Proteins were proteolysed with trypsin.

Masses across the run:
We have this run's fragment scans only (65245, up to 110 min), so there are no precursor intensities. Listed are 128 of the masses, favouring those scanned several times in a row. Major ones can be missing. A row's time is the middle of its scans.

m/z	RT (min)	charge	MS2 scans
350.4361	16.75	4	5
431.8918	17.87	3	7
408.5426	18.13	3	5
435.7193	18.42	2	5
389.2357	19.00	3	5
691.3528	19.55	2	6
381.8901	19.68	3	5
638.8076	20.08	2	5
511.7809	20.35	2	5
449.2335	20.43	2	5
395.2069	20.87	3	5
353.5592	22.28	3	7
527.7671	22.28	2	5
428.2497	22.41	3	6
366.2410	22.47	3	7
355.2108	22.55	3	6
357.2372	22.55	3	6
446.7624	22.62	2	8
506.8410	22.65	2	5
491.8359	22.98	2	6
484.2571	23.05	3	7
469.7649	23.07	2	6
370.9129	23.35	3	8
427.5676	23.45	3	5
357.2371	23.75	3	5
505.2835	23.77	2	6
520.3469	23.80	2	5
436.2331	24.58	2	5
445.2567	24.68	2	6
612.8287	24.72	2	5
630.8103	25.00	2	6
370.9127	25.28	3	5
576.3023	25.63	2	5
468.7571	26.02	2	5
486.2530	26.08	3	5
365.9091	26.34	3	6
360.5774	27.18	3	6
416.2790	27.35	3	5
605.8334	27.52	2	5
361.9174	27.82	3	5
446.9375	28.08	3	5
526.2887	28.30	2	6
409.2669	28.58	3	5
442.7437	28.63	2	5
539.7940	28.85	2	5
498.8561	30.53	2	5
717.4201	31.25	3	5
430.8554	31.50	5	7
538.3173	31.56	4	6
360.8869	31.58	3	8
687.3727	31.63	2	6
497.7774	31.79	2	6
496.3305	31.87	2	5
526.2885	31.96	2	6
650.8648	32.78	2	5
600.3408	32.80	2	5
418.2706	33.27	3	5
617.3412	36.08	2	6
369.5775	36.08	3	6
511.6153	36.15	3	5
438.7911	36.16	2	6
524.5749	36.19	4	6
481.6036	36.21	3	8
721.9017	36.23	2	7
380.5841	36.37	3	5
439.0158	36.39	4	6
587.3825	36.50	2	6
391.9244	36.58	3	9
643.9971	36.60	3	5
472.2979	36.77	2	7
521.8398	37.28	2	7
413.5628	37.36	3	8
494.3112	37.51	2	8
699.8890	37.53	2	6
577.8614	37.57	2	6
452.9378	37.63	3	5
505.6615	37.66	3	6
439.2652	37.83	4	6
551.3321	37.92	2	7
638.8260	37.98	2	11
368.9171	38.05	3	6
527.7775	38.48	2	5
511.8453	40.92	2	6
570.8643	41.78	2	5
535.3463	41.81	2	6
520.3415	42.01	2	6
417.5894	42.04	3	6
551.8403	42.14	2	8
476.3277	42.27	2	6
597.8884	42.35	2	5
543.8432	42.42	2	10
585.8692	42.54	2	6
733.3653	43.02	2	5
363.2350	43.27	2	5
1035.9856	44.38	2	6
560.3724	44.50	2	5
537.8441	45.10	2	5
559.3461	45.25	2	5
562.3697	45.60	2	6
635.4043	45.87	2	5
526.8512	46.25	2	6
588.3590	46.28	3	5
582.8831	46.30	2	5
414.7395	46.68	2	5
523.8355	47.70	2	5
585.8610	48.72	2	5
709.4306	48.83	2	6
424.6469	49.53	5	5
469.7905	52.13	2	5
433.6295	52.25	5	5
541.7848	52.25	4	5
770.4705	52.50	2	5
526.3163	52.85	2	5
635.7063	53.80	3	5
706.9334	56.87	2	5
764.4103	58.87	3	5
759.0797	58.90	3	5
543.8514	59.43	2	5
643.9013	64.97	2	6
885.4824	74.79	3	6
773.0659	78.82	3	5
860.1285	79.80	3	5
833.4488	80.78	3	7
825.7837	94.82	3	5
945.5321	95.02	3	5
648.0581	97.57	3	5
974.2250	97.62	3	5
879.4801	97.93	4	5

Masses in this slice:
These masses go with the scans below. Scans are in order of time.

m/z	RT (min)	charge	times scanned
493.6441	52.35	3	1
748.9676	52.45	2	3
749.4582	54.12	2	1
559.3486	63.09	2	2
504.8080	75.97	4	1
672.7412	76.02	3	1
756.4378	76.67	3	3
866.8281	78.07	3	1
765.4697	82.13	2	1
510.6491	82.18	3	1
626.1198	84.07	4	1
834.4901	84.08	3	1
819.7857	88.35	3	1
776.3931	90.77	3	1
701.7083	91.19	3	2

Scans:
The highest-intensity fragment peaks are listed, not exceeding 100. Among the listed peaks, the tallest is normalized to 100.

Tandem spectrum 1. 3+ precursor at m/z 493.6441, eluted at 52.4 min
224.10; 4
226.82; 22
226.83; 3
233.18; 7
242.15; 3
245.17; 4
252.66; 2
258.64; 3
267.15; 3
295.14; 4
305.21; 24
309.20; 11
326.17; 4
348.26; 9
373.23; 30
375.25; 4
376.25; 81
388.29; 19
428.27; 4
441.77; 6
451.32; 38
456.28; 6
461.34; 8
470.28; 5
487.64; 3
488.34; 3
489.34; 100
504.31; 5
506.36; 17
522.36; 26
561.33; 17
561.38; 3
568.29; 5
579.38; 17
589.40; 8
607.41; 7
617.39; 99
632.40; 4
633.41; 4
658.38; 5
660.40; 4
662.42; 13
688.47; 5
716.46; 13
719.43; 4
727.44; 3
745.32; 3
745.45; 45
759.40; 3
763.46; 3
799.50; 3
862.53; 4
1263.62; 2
Interpreted peaks:
* 242.15 = IQ internal
* 305.21 = tag ion
* 348.26 = a1
* 373.23 = y5-H2O(2+)
* 376.25 = b1
* 451.32 = y1
* 461.34 = a2
* 487.64 = precursor-H2O(3+)
* 489.34 = b2
* 522.36 = y2
* 579.38 = y3
* 589.40 = a3
* 617.39 = b3
* 662.42 = y4
* 688.47 = a4
* 716.46 = b4
* 745.45 = y5-H2O
* 763.46 = y5
* 799.50 = b5-H2O
* 862.53 = y6
Suggested sequence: (tmtpro)-AIQVTT(-h2o)GAK(tmtpro) 0.80 or (tmtpro)-AIQVT(-h2o)TGAK(tmtpro) 0.05
These differ only in where the modification sits.

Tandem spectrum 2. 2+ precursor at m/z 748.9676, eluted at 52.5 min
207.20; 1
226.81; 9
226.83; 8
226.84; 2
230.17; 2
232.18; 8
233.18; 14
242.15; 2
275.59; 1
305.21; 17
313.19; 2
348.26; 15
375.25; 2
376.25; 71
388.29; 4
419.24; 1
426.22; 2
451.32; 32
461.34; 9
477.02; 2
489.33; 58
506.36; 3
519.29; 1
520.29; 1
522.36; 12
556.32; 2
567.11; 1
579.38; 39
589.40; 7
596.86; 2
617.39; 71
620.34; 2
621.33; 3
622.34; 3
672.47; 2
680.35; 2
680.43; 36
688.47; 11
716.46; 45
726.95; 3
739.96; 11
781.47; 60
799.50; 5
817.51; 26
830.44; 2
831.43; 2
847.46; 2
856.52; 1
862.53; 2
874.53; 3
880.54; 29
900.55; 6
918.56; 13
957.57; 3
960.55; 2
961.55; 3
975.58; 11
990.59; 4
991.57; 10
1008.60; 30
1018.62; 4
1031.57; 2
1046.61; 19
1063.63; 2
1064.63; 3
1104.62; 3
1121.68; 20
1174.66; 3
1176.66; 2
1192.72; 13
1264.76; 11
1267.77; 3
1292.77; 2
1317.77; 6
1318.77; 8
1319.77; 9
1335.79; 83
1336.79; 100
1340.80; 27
Interpreted peaks:
* 242.15 = IQ internal
* 305.21 = tag ion
* 348.26 = a1
* 376.25 = b1
* 451.32 = y1
* 461.34 = a2
* 489.33 = b2
* 522.36 = y2
* 579.38 = y3
* 589.40 = a3
* 617.39 = b3
* 680.43 = y4
* 688.47 = a4
* 716.46 = b4
* 739.96 = precursor-H2O(2+)
* 781.47 = y5
* 799.50 = b5-H2O
* 817.51 = b5
* 862.53 = y6-H2O
* 880.54 = y6
* 900.55 = b6-H2O
* 918.56 = b6
* 957.57 = b7-H2O
* 975.58 = b7
* 990.59 = y7-H2O
* 991.57 = y7-NH3
* 1008.60 = y7
* 1018.62 = a8
* 1046.61 = b8
* 1121.68 = y8
Suggested sequence: (tmtpro)-AIQVTTGAK(tmtpro) 0.99

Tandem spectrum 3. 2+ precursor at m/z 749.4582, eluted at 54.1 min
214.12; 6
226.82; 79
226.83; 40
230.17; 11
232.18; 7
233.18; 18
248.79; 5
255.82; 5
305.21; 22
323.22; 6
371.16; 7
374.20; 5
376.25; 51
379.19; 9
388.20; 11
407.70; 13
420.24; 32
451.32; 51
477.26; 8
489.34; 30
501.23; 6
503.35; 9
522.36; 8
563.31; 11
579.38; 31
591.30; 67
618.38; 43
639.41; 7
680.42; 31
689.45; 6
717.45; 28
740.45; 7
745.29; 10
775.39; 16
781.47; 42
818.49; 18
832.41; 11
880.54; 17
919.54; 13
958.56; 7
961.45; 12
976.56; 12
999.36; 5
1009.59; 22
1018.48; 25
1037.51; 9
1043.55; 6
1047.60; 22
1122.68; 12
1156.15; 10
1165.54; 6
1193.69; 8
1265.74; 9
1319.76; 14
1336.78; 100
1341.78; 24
Against scan 2, the neutral mass is about 0.98 Da heavier. Recurring here: scan 2's b1, b2, y1, y2, y3, y4, y5 and y6. Shifted by that mass: scan 2's b3 to 618.38, b4 to 717.45, b5 to 818.49, b6 to 919.54, b7 to 976.56.
Interpreted peaks:
* 305.21 = tag ion
* 376.25 = b1
* 451.32 = y1
* 489.34 = b2
* 522.36 = y2
* 579.38 = y3
* 618.38 = b3
* 680.42 = y4
* 689.45 = a4
* 717.45 = b4
* 740.45 = precursor-H2O(2+)
* 781.47 = y5
* 818.49 = b5
* 880.54 = y6
* 919.54 = b6
* 958.56 = b7-H2O
* 976.56 = b7
* 1009.59 = y7
* 1047.60 = b8
* 1122.68 = y8
Suggested sequence: (tmtpro)-AIQ(deam)VTTGAK(tmtpro) 0.99

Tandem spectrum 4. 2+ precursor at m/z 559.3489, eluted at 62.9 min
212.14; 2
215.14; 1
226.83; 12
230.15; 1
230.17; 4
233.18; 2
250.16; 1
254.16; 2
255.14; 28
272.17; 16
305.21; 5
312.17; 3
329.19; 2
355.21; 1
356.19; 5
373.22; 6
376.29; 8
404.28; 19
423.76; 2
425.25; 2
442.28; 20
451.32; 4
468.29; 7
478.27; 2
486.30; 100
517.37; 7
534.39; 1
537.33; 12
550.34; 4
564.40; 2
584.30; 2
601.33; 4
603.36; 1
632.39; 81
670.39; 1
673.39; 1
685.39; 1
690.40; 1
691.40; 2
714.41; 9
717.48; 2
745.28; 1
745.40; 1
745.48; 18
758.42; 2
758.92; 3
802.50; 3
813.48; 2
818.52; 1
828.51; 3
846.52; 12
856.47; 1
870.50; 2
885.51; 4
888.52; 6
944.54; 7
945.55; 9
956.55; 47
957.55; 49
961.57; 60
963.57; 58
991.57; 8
Interpreted peaks:
* 215.14 = IT internal
* 254.16 = y2-H2O
* 255.14 = y2-NH3
* 272.17 = y2
* 305.21 = tag ion
* 355.21 = y3-H2O
* 356.19 = y3-NH3
* 373.22 = y3
* 376.29 = a1
* 404.28 = b1
* 468.29 = y4-H2O
* 486.30 = y4
* 517.37 = b2
* 550.34 = precursor-H2O(2+)
* 584.30 = y5-NH3
* 601.33 = y5
* 632.39 = b3
* 714.41 = y6
* 717.48 = a4
* 745.48 = b4
* 818.52 = a5
* 828.51 = b5-H2O
* 846.52 = b5
Suggested sequence: (tmtpro)-VLDITPR 0.99

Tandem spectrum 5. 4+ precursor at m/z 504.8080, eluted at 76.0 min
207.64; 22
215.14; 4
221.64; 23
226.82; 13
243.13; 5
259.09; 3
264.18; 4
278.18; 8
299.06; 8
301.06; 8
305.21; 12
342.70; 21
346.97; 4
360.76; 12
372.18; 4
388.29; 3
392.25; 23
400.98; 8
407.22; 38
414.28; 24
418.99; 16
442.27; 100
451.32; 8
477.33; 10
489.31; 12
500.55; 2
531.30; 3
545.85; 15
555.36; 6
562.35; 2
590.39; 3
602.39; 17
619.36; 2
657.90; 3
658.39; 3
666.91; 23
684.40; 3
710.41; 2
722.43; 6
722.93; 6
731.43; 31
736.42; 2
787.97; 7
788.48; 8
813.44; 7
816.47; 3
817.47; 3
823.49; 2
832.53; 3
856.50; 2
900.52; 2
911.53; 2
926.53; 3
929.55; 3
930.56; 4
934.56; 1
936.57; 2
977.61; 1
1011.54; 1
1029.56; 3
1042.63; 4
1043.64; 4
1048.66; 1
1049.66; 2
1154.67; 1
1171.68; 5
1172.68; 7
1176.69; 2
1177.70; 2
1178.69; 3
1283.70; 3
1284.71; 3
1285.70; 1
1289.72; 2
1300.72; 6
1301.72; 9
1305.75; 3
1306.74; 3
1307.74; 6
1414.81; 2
Interpreted peaks:
* 215.14 = IE-CO internal
* 221.64 = b1(2+)
* 243.13 = IE internal
* 259.09 = EE internal
* 278.18 = b2(2+)
* 305.21 = tag ion
* 342.70 = b3(2+)
* 360.76 = y3(2+)
* 372.18 = IEE internal
* 407.22 = b4(2+)
* 414.28 = a1
* 442.27 = b1
* 451.32 = y1
* 489.31 = y5(2+)
* 500.55 = precursor-NH3(4+)
* 545.85 = y6(2+)
* 555.36 = b2
* 590.39 = y2-NH3
* 602.39 = y7(2+)
* 657.90 = y8-H2O(2+)
* 658.39 = y8-NH3(2+)
* 666.91 = y8(2+)
* 684.40 = b3
* 722.43 = y9-H2O(2+)
* 722.93 = y9-H2O(2+) M+1
* 731.43 = y9(2+)
* 787.97 = y10(2+)
* 788.48 = y10(2+) M+1
* 813.44 = b4
* 832.53 = y4-NH3
* 926.53 = b5
* 977.61 = y5
Suggested sequence: (tmtpro)-HIEELIQELRK(tmtpro) 0.99

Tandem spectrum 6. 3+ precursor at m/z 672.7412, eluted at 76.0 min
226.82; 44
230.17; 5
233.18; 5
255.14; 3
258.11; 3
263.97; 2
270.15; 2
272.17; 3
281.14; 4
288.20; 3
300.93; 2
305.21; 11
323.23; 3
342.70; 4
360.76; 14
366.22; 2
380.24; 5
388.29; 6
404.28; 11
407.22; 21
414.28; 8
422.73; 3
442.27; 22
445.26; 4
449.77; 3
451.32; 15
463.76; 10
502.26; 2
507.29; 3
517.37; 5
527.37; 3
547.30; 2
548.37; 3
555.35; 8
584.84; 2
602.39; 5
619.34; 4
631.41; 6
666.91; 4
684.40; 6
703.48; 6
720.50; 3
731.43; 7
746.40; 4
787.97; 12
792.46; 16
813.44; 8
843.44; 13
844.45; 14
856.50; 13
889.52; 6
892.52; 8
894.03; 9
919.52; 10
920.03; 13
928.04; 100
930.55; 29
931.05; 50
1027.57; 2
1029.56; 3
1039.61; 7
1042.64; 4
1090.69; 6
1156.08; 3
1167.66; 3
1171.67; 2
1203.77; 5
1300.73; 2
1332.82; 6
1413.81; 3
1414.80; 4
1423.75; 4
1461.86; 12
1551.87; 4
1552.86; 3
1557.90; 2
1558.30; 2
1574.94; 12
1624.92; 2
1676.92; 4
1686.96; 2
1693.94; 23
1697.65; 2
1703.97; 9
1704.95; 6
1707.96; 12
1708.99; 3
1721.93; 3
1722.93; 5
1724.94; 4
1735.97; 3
Same neutral mass as scan 5, at another charge and at about the same time. Shared peaks include that scan's b4, b4(2+), y1, y3(2+), y7(2+), y8(2+), y9(2+) and y10(2+).
Interpreted peaks:
* 305.21 = tag ion
* 342.70 = b3(2+)
* 360.76 = y3(2+)
* 407.22 = b4(2+)
* 414.28 = a1
* 442.27 = b1
* 451.32 = y1
* 463.76 = b5(2+)
* 527.37 = a2
* 555.35 = b2
* 602.39 = y7(2+)
* 666.91 = y8(2+)
* 684.40 = b3
* 703.48 = y3-NH3
* 720.50 = y3
* 731.43 = y9(2+)
* 787.97 = y10(2+)
* 813.44 = b4
* 1039.61 = b6
* 1090.69 = y6
* 1167.66 = b7
* 1203.77 = y7
* 1332.82 = y8
* 1461.86 = y9
* 1557.90 = y10-NH3
* 1574.94 = y10
Suggested sequence: (tmtpro)-HIEELIQELRK(tmtpro) 0.99
Another precursor seems to contribute: (tmtpro)-VLNQEVLAPGAAFQPR (3+, m/z 672.05): y2 272.17, b2 517.37, y4 547.30, b3 631.41, y7 746.40, y8 843.44, y10 1027.57

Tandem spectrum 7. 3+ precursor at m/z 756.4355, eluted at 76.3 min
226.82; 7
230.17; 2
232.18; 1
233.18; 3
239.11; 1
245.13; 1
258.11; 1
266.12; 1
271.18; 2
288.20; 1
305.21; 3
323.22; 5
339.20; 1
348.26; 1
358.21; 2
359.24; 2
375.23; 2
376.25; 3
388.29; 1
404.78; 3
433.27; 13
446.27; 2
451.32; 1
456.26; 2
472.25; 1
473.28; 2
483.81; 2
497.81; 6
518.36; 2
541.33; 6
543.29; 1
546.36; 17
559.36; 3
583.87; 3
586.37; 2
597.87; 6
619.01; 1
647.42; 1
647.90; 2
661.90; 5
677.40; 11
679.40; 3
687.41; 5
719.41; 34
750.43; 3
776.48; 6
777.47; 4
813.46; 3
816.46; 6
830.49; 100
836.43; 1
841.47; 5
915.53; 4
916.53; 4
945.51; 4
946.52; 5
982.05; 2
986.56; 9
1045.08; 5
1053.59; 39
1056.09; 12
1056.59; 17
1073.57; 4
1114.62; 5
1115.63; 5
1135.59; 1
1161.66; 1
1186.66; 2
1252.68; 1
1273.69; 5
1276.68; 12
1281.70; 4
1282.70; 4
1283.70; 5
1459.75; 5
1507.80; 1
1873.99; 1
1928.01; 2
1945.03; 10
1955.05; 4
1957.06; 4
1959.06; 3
Interpreted peaks:
* 245.13 = PF internal
* 271.18 = y2-NH3
* 288.20 = y2
* 305.21 = tag ion
* 348.26 = a1
* 359.24 = y3
* 376.25 = b1
* 404.78 = b2(2+)
* 456.26 = y4-NH3
* 472.25 = PFLN internal
* 473.28 = y4
* 497.81 = b4(2+)
* 541.33 = b5(2+)
* 543.29 = PFLNA internal
* 586.37 = y5
* 597.87 = b6(2+)
* 661.90 = b7(2+)
* 719.41 = b8(2+)
* 750.43 = precursor-H2O(3+)
* 813.46 = y7-NH3
* 830.49 = y7
* 841.47 = b10(2+)
* 945.51 = y8
* 946.52 = y14(2+)
* 1073.57 = y9
* 1186.66 = y10
* 1273.69 = y11
* 1459.75 = y13
Suggested sequence: (tmtpro)-AK(tmtpro)GQ(deam)SLQDPFLNALR 0.95

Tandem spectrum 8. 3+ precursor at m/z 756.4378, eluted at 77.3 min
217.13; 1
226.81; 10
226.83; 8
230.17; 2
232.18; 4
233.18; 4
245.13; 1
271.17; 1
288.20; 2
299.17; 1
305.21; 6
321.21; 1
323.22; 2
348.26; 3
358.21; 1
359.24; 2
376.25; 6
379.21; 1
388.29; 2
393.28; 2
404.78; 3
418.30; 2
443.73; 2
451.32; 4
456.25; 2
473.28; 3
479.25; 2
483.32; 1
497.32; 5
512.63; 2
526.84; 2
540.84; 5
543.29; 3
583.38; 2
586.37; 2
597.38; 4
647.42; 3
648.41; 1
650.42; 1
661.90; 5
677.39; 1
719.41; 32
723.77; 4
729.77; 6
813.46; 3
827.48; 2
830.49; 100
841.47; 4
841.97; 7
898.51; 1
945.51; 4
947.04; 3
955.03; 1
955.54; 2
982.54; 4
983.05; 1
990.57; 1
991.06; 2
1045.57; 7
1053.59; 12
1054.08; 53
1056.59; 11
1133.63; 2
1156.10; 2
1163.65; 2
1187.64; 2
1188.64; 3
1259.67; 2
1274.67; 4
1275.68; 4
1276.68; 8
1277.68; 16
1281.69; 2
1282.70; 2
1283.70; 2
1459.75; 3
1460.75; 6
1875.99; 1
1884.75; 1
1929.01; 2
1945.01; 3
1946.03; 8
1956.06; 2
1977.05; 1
The same precursor as scan 7. A modification may sit on another residue here, which would move the fragments between the two sites. Shared peaks include scan 7's b10(2+), y2, y3, y4, y5, y7, y8 and y13.
Interpreted peaks:
* 217.13 = PF-CO internal
* 245.13 = PF internal
* 271.17 = y2-NH3
* 288.20 = y2
* 299.17 = LNA internal
* 305.21 = tag ion
* 348.26 = a1
* 358.21 = PFL internal
* 359.24 = y3
* 376.25 = b1
* 404.78 = b2(2+)
* 456.25 = y4-NH3
* 473.28 = y4
* 497.32 = b4(2+)
* 540.84 = b5(2+)
* 543.29 = PFLNA internal
* 586.37 = y5
* 597.38 = b6(2+)
* 661.90 = b7(2+)
* 719.41 = b8(2+)
* 813.46 = y7-NH3
* 830.49 = y7
* 841.47 = b10(2+)
* 841.97 = b10(2+) M+1
* 945.51 = y8
* 955.03 = b12(2+)
* 955.54 = b12(2+) M+1
* 1187.64 = y10
* 1274.67 = y11
* 1459.75 = y13
Suggested sequence: (tmtpro)-AK(tmtpro)GQSLQ(deam)DPFLNALR 0.99

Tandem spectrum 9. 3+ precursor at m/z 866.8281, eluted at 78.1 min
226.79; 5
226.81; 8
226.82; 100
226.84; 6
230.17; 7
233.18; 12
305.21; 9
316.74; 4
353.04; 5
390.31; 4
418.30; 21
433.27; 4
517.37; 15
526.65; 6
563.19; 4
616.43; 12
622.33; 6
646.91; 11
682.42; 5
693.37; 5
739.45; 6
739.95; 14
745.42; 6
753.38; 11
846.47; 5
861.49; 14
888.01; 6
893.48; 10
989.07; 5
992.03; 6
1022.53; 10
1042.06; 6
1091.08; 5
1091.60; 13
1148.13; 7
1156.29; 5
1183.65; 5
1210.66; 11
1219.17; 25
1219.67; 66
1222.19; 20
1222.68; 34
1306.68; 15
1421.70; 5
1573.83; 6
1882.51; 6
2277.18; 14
Interpreted peaks:
* 305.21 = tag ion
* 390.31 = a1
* 418.30 = b1
* 517.37 = b2
* 616.43 = b3
* 622.33 = y6
* 646.91 = b6(2+)
* 682.42 = b7(2+)
* 693.37 = y7
* 739.45 = b8(2+)
* 888.01 = b11-H2O(2+)
* 893.48 = y9
* 989.07 = b13(2+)
* 992.03 = y16(2+)
* 1022.53 = y10
* 1091.08 = y18(2+)
* 1306.68 = y13
* 1421.70 = y14
Suggested sequence: (tmtpro)-LVVEK(tmtpro)DANVESLAFATGAR 0.99

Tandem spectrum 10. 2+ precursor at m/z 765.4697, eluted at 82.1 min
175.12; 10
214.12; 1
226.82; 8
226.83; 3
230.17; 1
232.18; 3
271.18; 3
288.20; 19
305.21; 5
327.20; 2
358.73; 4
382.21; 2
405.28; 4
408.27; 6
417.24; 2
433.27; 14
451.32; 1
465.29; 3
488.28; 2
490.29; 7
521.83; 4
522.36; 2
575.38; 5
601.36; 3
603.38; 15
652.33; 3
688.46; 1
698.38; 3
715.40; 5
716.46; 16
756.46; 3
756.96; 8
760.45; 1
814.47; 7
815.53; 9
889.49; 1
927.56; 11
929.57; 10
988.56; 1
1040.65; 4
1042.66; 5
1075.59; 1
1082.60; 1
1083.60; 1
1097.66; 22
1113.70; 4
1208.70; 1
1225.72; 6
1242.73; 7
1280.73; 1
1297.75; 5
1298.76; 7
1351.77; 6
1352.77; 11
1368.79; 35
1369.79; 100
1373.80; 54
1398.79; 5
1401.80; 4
Interpreted peaks:
* 175.12 = y1
* 214.12 = VN internal
* 271.18 = y2-NH3
* 288.20 = y2
* 305.21 = tag ion
* 327.20 = IVN internal
* 405.28 = a1
* 417.24 = y3
* 433.27 = b1
* 488.28 = y4
* 490.29 = b2
* 575.38 = a3
* 601.36 = y5
* 603.38 = b3
* 688.46 = a4
* 698.38 = y6-NH3
* 715.40 = y6
* 716.46 = b4
* 756.46 = precursor-H2O(2+)
* 756.96 = precursor-NH3(2+)
* 814.47 = y7
* 815.53 = b5
* 927.56 = y8
* 929.57 = b6
* 1040.65 = y9
* 1042.66 = b7
* 1097.66 = y10
* 1113.70 = b8
* 1242.73 = b9
Suggested sequence: (tmtpro)-QGIIVNLAELR 0.99

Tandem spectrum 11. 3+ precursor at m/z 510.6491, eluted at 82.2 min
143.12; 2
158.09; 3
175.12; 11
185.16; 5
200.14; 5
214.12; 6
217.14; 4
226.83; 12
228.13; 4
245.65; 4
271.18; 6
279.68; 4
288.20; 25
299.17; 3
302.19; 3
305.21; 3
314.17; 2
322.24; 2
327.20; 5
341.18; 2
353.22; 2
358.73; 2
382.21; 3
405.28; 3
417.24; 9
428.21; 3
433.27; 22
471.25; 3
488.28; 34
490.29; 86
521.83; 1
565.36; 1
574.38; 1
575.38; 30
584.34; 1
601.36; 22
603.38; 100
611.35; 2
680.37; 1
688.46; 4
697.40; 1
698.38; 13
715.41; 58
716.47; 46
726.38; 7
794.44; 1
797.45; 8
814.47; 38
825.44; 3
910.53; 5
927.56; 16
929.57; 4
The same neutral mass as scan 10, in a different charge state and at about the same time. The peaks in common include scan 10's y1, y2, y3, y4, y5, y6, y7 and y8.
Interpreted peaks:
* 158.09 = y1-NH3
* 175.12 = y1
* 200.14 = NL-CO internal
* 214.12 = VN internal
* 228.13 = NL internal
* 271.18 = y2-NH3
* 288.20 = y2
* 299.17 = NLA internal
* 305.21 = tag ion
* 314.17 = LAE internal
* 327.20 = IVN internal
* 405.28 = a1
* 417.24 = y3
* 428.21 = NLAE internal
* 433.27 = b1
* 471.25 = y4-NH3
* 488.28 = y4
* 490.29 = b2
* 575.38 = a3
* 584.34 = y5-NH3
* 601.36 = y5
* 603.38 = b3
* 688.46 = a4
* 697.40 = y6-H2O
* 698.38 = y6-NH3
* 715.41 = y6
* 716.47 = b4
* 797.45 = y7-NH3
* 814.47 = y7
* 910.53 = y8-NH3
* 927.56 = y8
* 929.57 = b6
Suggested sequence: (tmtpro)-QGIIVNLAELR 0.99

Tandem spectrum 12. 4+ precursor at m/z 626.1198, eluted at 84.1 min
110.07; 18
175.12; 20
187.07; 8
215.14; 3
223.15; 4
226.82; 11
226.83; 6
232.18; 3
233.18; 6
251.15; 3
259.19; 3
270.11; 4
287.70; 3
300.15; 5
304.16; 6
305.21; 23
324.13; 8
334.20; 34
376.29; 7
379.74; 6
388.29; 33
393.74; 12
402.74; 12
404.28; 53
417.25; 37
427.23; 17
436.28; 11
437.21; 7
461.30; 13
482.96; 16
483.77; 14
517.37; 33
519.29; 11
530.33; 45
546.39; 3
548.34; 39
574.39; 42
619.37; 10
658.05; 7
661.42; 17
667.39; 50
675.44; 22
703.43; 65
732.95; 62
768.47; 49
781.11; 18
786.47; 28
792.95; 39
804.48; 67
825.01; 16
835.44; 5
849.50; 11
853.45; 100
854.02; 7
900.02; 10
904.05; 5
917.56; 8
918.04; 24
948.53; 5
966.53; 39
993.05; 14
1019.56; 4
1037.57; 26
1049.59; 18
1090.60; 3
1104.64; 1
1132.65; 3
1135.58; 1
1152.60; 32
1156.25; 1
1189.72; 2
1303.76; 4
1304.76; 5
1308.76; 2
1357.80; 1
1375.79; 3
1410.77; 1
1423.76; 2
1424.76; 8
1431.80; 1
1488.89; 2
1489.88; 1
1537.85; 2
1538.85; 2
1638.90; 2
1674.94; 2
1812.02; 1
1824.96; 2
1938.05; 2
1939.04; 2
Interpreted peaks:
* 110.07 = imm H
* 175.12 = y1
* 187.07 = GE internal
* 215.14 = TI internal
* 223.15 = HI-CO internal
* 251.15 = HI internal
* 300.15 = LGE internal
* 304.16 = y2
* 305.21 = tag ion
* 324.13 = GEH internal
* 334.20 = y5(2+)
* 376.29 = a1
* 404.28 = b1
* 417.25 = y3
* 427.23 = y7(2+)
* 437.21 = LGEH internal
* 483.77 = y8(2+)
* 517.37 = b2
* 519.29 = y9(2+)
* 530.33 = y4
* 546.39 = a3
* 548.34 = K(tmtpro)D internal
* 574.39 = b3
* 619.37 = K(tmtpro)DA internal
* 658.05 = b13(3+)
* 661.42 = IK(tmtpro)D internal
* 667.39 = y5
* 675.44 = b7(2+)
* 703.43 = b4
* 732.95 = b8(2+)
* 768.47 = b9(2+)
* 786.47 = b5-H2O
* 792.95 = y11(2+)
* 804.48 = b5
* 825.01 = b10(2+)
* 835.44 = y7-H2O
* 849.50 = y12(2+)
* 853.45 = y7
* 900.02 = y13(2+)
* 917.56 = b6
* 918.04 = b12(2+)
* 948.53 = y8-H2O
* 966.53 = y8
* 993.05 = y15(2+)
* 1019.56 = y9-H2O
* 1037.57 = y9
* 1049.59 = y16(2+)
* 1135.58 = y10-NH3
* 1152.60 = y10
Suggested sequence: (tmtpro)-VLGETIK(tmtpro)DALGEHILER 0.99

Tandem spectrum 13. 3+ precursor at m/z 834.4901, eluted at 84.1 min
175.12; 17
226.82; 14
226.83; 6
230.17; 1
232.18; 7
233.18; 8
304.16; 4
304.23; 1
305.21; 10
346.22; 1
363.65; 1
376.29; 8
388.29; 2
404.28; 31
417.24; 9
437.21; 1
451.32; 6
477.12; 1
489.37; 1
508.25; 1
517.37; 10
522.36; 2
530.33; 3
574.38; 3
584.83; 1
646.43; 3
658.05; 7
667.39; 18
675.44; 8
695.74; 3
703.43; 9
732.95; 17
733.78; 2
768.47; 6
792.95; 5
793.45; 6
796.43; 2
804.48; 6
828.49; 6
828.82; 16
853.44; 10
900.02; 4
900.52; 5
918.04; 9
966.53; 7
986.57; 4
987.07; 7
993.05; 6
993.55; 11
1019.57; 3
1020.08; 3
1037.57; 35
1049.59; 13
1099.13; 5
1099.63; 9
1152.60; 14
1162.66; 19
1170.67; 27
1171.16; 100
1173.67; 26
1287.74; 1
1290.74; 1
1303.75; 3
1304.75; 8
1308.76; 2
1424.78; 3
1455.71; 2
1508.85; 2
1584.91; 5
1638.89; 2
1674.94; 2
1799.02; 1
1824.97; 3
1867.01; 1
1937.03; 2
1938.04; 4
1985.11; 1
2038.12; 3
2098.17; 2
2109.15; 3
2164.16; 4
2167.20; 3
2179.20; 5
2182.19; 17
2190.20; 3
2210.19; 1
The same neutral mass as scan 12, in a different charge state and at about the same time. The peaks in common include that scan's y7, y8, y9, y10, y11(2+), y13(2+), y15(2+) and y16(2+).
Interpreted peaks:
* 175.12 = y1
* 304.16 = y2
* 305.21 = tag ion
* 376.29 = a1
* 404.28 = b1
* 417.24 = y3
* 437.21 = LGEH internal
* 489.37 = a2
* 517.37 = b2
* 530.33 = y4
* 574.38 = b3
* 667.39 = y5
* 675.44 = b7(2+)
* 703.43 = b4
* 732.95 = b8(2+)
* 768.47 = b9(2+)
* 792.95 = y11(2+)
* 793.45 = y11(2+) M+1
* 796.43 = y6
* 804.48 = b5
* 828.49 = precursor-H2O(3+)
* 828.82 = precursor-NH3(3+)
* 853.44 = y7
* 900.02 = y13(2+)
* 900.52 = y13(2+) M+1
* 918.04 = b12(2+)
* 966.53 = y8
* 986.57 = b13(2+)
* 987.07 = b13(2+) M+1
* 993.05 = y15(2+)
* 993.55 = y15(2+) M+1
* 1019.57 = y9-H2O
* 1037.57 = y9
* 1049.59 = y16(2+)
* 1152.60 = y10
* 1584.91 = y11
* 1799.02 = y13
* 1985.11 = y15
* 2098.17 = y16
Suggested sequence: (tmtpro)-VLGETIK(tmtpro)DALGEHILER 0.99

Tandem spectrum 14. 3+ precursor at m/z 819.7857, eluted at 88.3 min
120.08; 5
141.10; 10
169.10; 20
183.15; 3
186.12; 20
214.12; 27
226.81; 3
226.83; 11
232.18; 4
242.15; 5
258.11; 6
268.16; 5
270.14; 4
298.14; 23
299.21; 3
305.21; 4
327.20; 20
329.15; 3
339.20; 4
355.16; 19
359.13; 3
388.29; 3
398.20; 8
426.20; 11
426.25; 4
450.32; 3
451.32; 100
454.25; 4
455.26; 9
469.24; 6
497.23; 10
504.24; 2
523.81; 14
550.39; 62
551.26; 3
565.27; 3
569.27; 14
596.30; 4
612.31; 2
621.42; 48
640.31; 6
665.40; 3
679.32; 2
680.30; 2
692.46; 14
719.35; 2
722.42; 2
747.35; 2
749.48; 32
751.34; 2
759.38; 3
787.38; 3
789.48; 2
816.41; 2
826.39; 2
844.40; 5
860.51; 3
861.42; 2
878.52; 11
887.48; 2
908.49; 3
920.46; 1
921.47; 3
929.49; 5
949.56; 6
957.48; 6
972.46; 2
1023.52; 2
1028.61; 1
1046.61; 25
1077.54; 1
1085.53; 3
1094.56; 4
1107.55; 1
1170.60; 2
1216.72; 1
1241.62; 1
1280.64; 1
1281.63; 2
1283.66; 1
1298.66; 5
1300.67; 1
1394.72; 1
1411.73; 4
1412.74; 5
Interpreted peaks:
* 120.08 = imm F
* 141.10 = PA-CO internal
* 169.10 = PA internal
* 186.12 = a2
* 214.12 = b2
* 242.15 = LQ internal
* 258.11 = AEG internal
* 268.16 = PIG internal
* 298.14 = PAE internal
* 299.21 = a3
* 305.21 = tag ion
* 327.20 = b3
* 329.15 = AEGA internal
* 339.20 = LQP internal
* 355.16 = PAEG internal
* 359.13 = GWD internal
* 426.20 = PAEGA internal
* 451.32 = y1
* 454.25 = PIGW internal
* 455.26 = b4
* 497.23 = PAEGAA internal
* 523.81 = y8(2+)
* 550.39 = y2
* 569.27 = PIGWD internal
* 621.42 = y3
* 640.31 = PIGWDA internal
* 665.40 = b6
* 692.46 = y4
* 722.42 = b7
* 749.48 = y5
* 860.51 = y6-H2O
* 878.52 = y6
* 908.49 = b8
* 949.56 = y7
* 1023.52 = b9
* 1046.61 = y8
* 1094.56 = b10
* 1216.72 = y10
* 1241.62 = b11
* 1280.64 = b12-H2O
* 1281.63 = b12-NH3
* 1298.66 = b12
* 1394.72 = b13-NH3
* 1411.73 = b13
* 1412.74 = b13 M+1
Suggested sequence: NVLQPIGWDAFGLPAEGAAVK(tmtpro) 0.99

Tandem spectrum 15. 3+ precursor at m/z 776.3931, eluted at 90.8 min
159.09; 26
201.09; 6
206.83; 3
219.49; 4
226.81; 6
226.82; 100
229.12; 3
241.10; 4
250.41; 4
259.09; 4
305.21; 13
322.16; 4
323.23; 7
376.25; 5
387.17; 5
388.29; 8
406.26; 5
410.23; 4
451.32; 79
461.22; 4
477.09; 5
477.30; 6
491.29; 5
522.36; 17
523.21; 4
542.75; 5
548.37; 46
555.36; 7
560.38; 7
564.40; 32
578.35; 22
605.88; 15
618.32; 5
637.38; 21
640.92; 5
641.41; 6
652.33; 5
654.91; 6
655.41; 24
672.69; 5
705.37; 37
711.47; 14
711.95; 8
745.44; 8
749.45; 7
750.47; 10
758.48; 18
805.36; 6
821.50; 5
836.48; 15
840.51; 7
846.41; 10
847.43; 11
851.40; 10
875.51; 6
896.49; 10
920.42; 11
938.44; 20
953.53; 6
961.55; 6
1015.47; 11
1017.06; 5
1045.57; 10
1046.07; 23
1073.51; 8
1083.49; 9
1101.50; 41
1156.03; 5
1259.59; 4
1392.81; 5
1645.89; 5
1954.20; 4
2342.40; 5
Interpreted peaks:
* 159.09 = imm W
* 305.21 = tag ion
* 387.17 = WAE internal
* 451.32 = y1
* 491.29 = b1
* 564.40 = y2
* 711.47 = y3
* 840.51 = y4
* 851.40 = b4
* 920.42 = b5-H2O
* 938.44 = b5
* 1073.51 = a6
* 1083.49 = b6-H2O
* 1101.50 = b6
Suggested sequence: (tmtpro)-WMNDSYWAEEFLK(tmtpro) 0.99

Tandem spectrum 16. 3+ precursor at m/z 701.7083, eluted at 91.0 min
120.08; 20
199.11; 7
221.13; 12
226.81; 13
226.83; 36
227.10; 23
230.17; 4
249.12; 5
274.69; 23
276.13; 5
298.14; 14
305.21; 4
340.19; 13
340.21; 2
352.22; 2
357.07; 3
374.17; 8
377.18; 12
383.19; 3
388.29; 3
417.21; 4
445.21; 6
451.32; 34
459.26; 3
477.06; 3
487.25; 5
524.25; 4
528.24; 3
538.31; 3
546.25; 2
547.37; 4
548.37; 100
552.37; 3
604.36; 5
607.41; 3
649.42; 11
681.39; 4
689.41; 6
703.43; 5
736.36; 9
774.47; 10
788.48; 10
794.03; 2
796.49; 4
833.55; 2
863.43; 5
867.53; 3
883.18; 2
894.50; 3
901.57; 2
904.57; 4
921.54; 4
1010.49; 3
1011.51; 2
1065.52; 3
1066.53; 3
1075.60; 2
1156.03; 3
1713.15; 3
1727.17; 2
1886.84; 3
Interpreted peaks:
* 120.08 = imm F
* 199.11 = TP internal
* 221.13 = a2
* 227.10 = PE internal
* 249.12 = b2
* 274.69 = y2(2+)
* 276.13 = FQ internal
* 298.14 = PEA internal
* 305.21 = tag ion
* 340.19 = PEI internal
* 374.17 = FPE internal
* 377.18 = b3
* 417.21 = AFTP internal
* 445.21 = FPEA internal
* 451.32 = y1
* 487.25 = FPEI internal
* 524.25 = b4
* 538.31 = y7-H2O(2+)
* 546.25 = PEAFT internal
* 548.37 = y2
* 649.42 = y3
* 796.49 = y4
* 863.43 = b7
* 867.53 = y5
* 1010.49 = b8
* 1075.60 = y7-H2O
Suggested sequence: TFQFPEIFPEAFTPK(tmtpro) 0.99

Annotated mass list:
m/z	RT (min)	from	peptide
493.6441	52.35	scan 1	(tmtpro)-AIQVTT(-h2o)GAK(tmtpro) (site uncertain)
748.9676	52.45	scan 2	(tmtpro)-AIQVTTGAK(tmtpro)
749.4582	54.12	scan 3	(tmtpro)-AIQ(deam)VTTGAK(tmtpro)
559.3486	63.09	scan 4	(tmtpro)-VLDITPR
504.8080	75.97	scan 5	(tmtpro)-HIEELIQELRK(tmtpro)
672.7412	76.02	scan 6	(tmtpro)-HIEELIQELRK(tmtpro)
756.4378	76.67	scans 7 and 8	(tmtpro)-AK(tmtpro)GQSLQ(deam)DPFLNALR
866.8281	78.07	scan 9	(tmtpro)-LVVEK(tmtpro)DANVESLAFATGAR
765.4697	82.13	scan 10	(tmtpro)-QGIIVNLAELR
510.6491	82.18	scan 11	(tmtpro)-QGIIVNLAELR
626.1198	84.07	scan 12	(tmtpro)-VLGETIK(tmtpro)DALGEHILER
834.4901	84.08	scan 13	(tmtpro)-VLGETIK(tmtpro)DALGEHILER
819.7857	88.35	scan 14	NVLQPIGWDAFGLPAEGAAVK(tmtpro)
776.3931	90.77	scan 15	(tmtpro)-WMNDSYWAEEFLK(tmtpro)
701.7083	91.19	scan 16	TFQFPEIFPEAFTPK(tmtpro)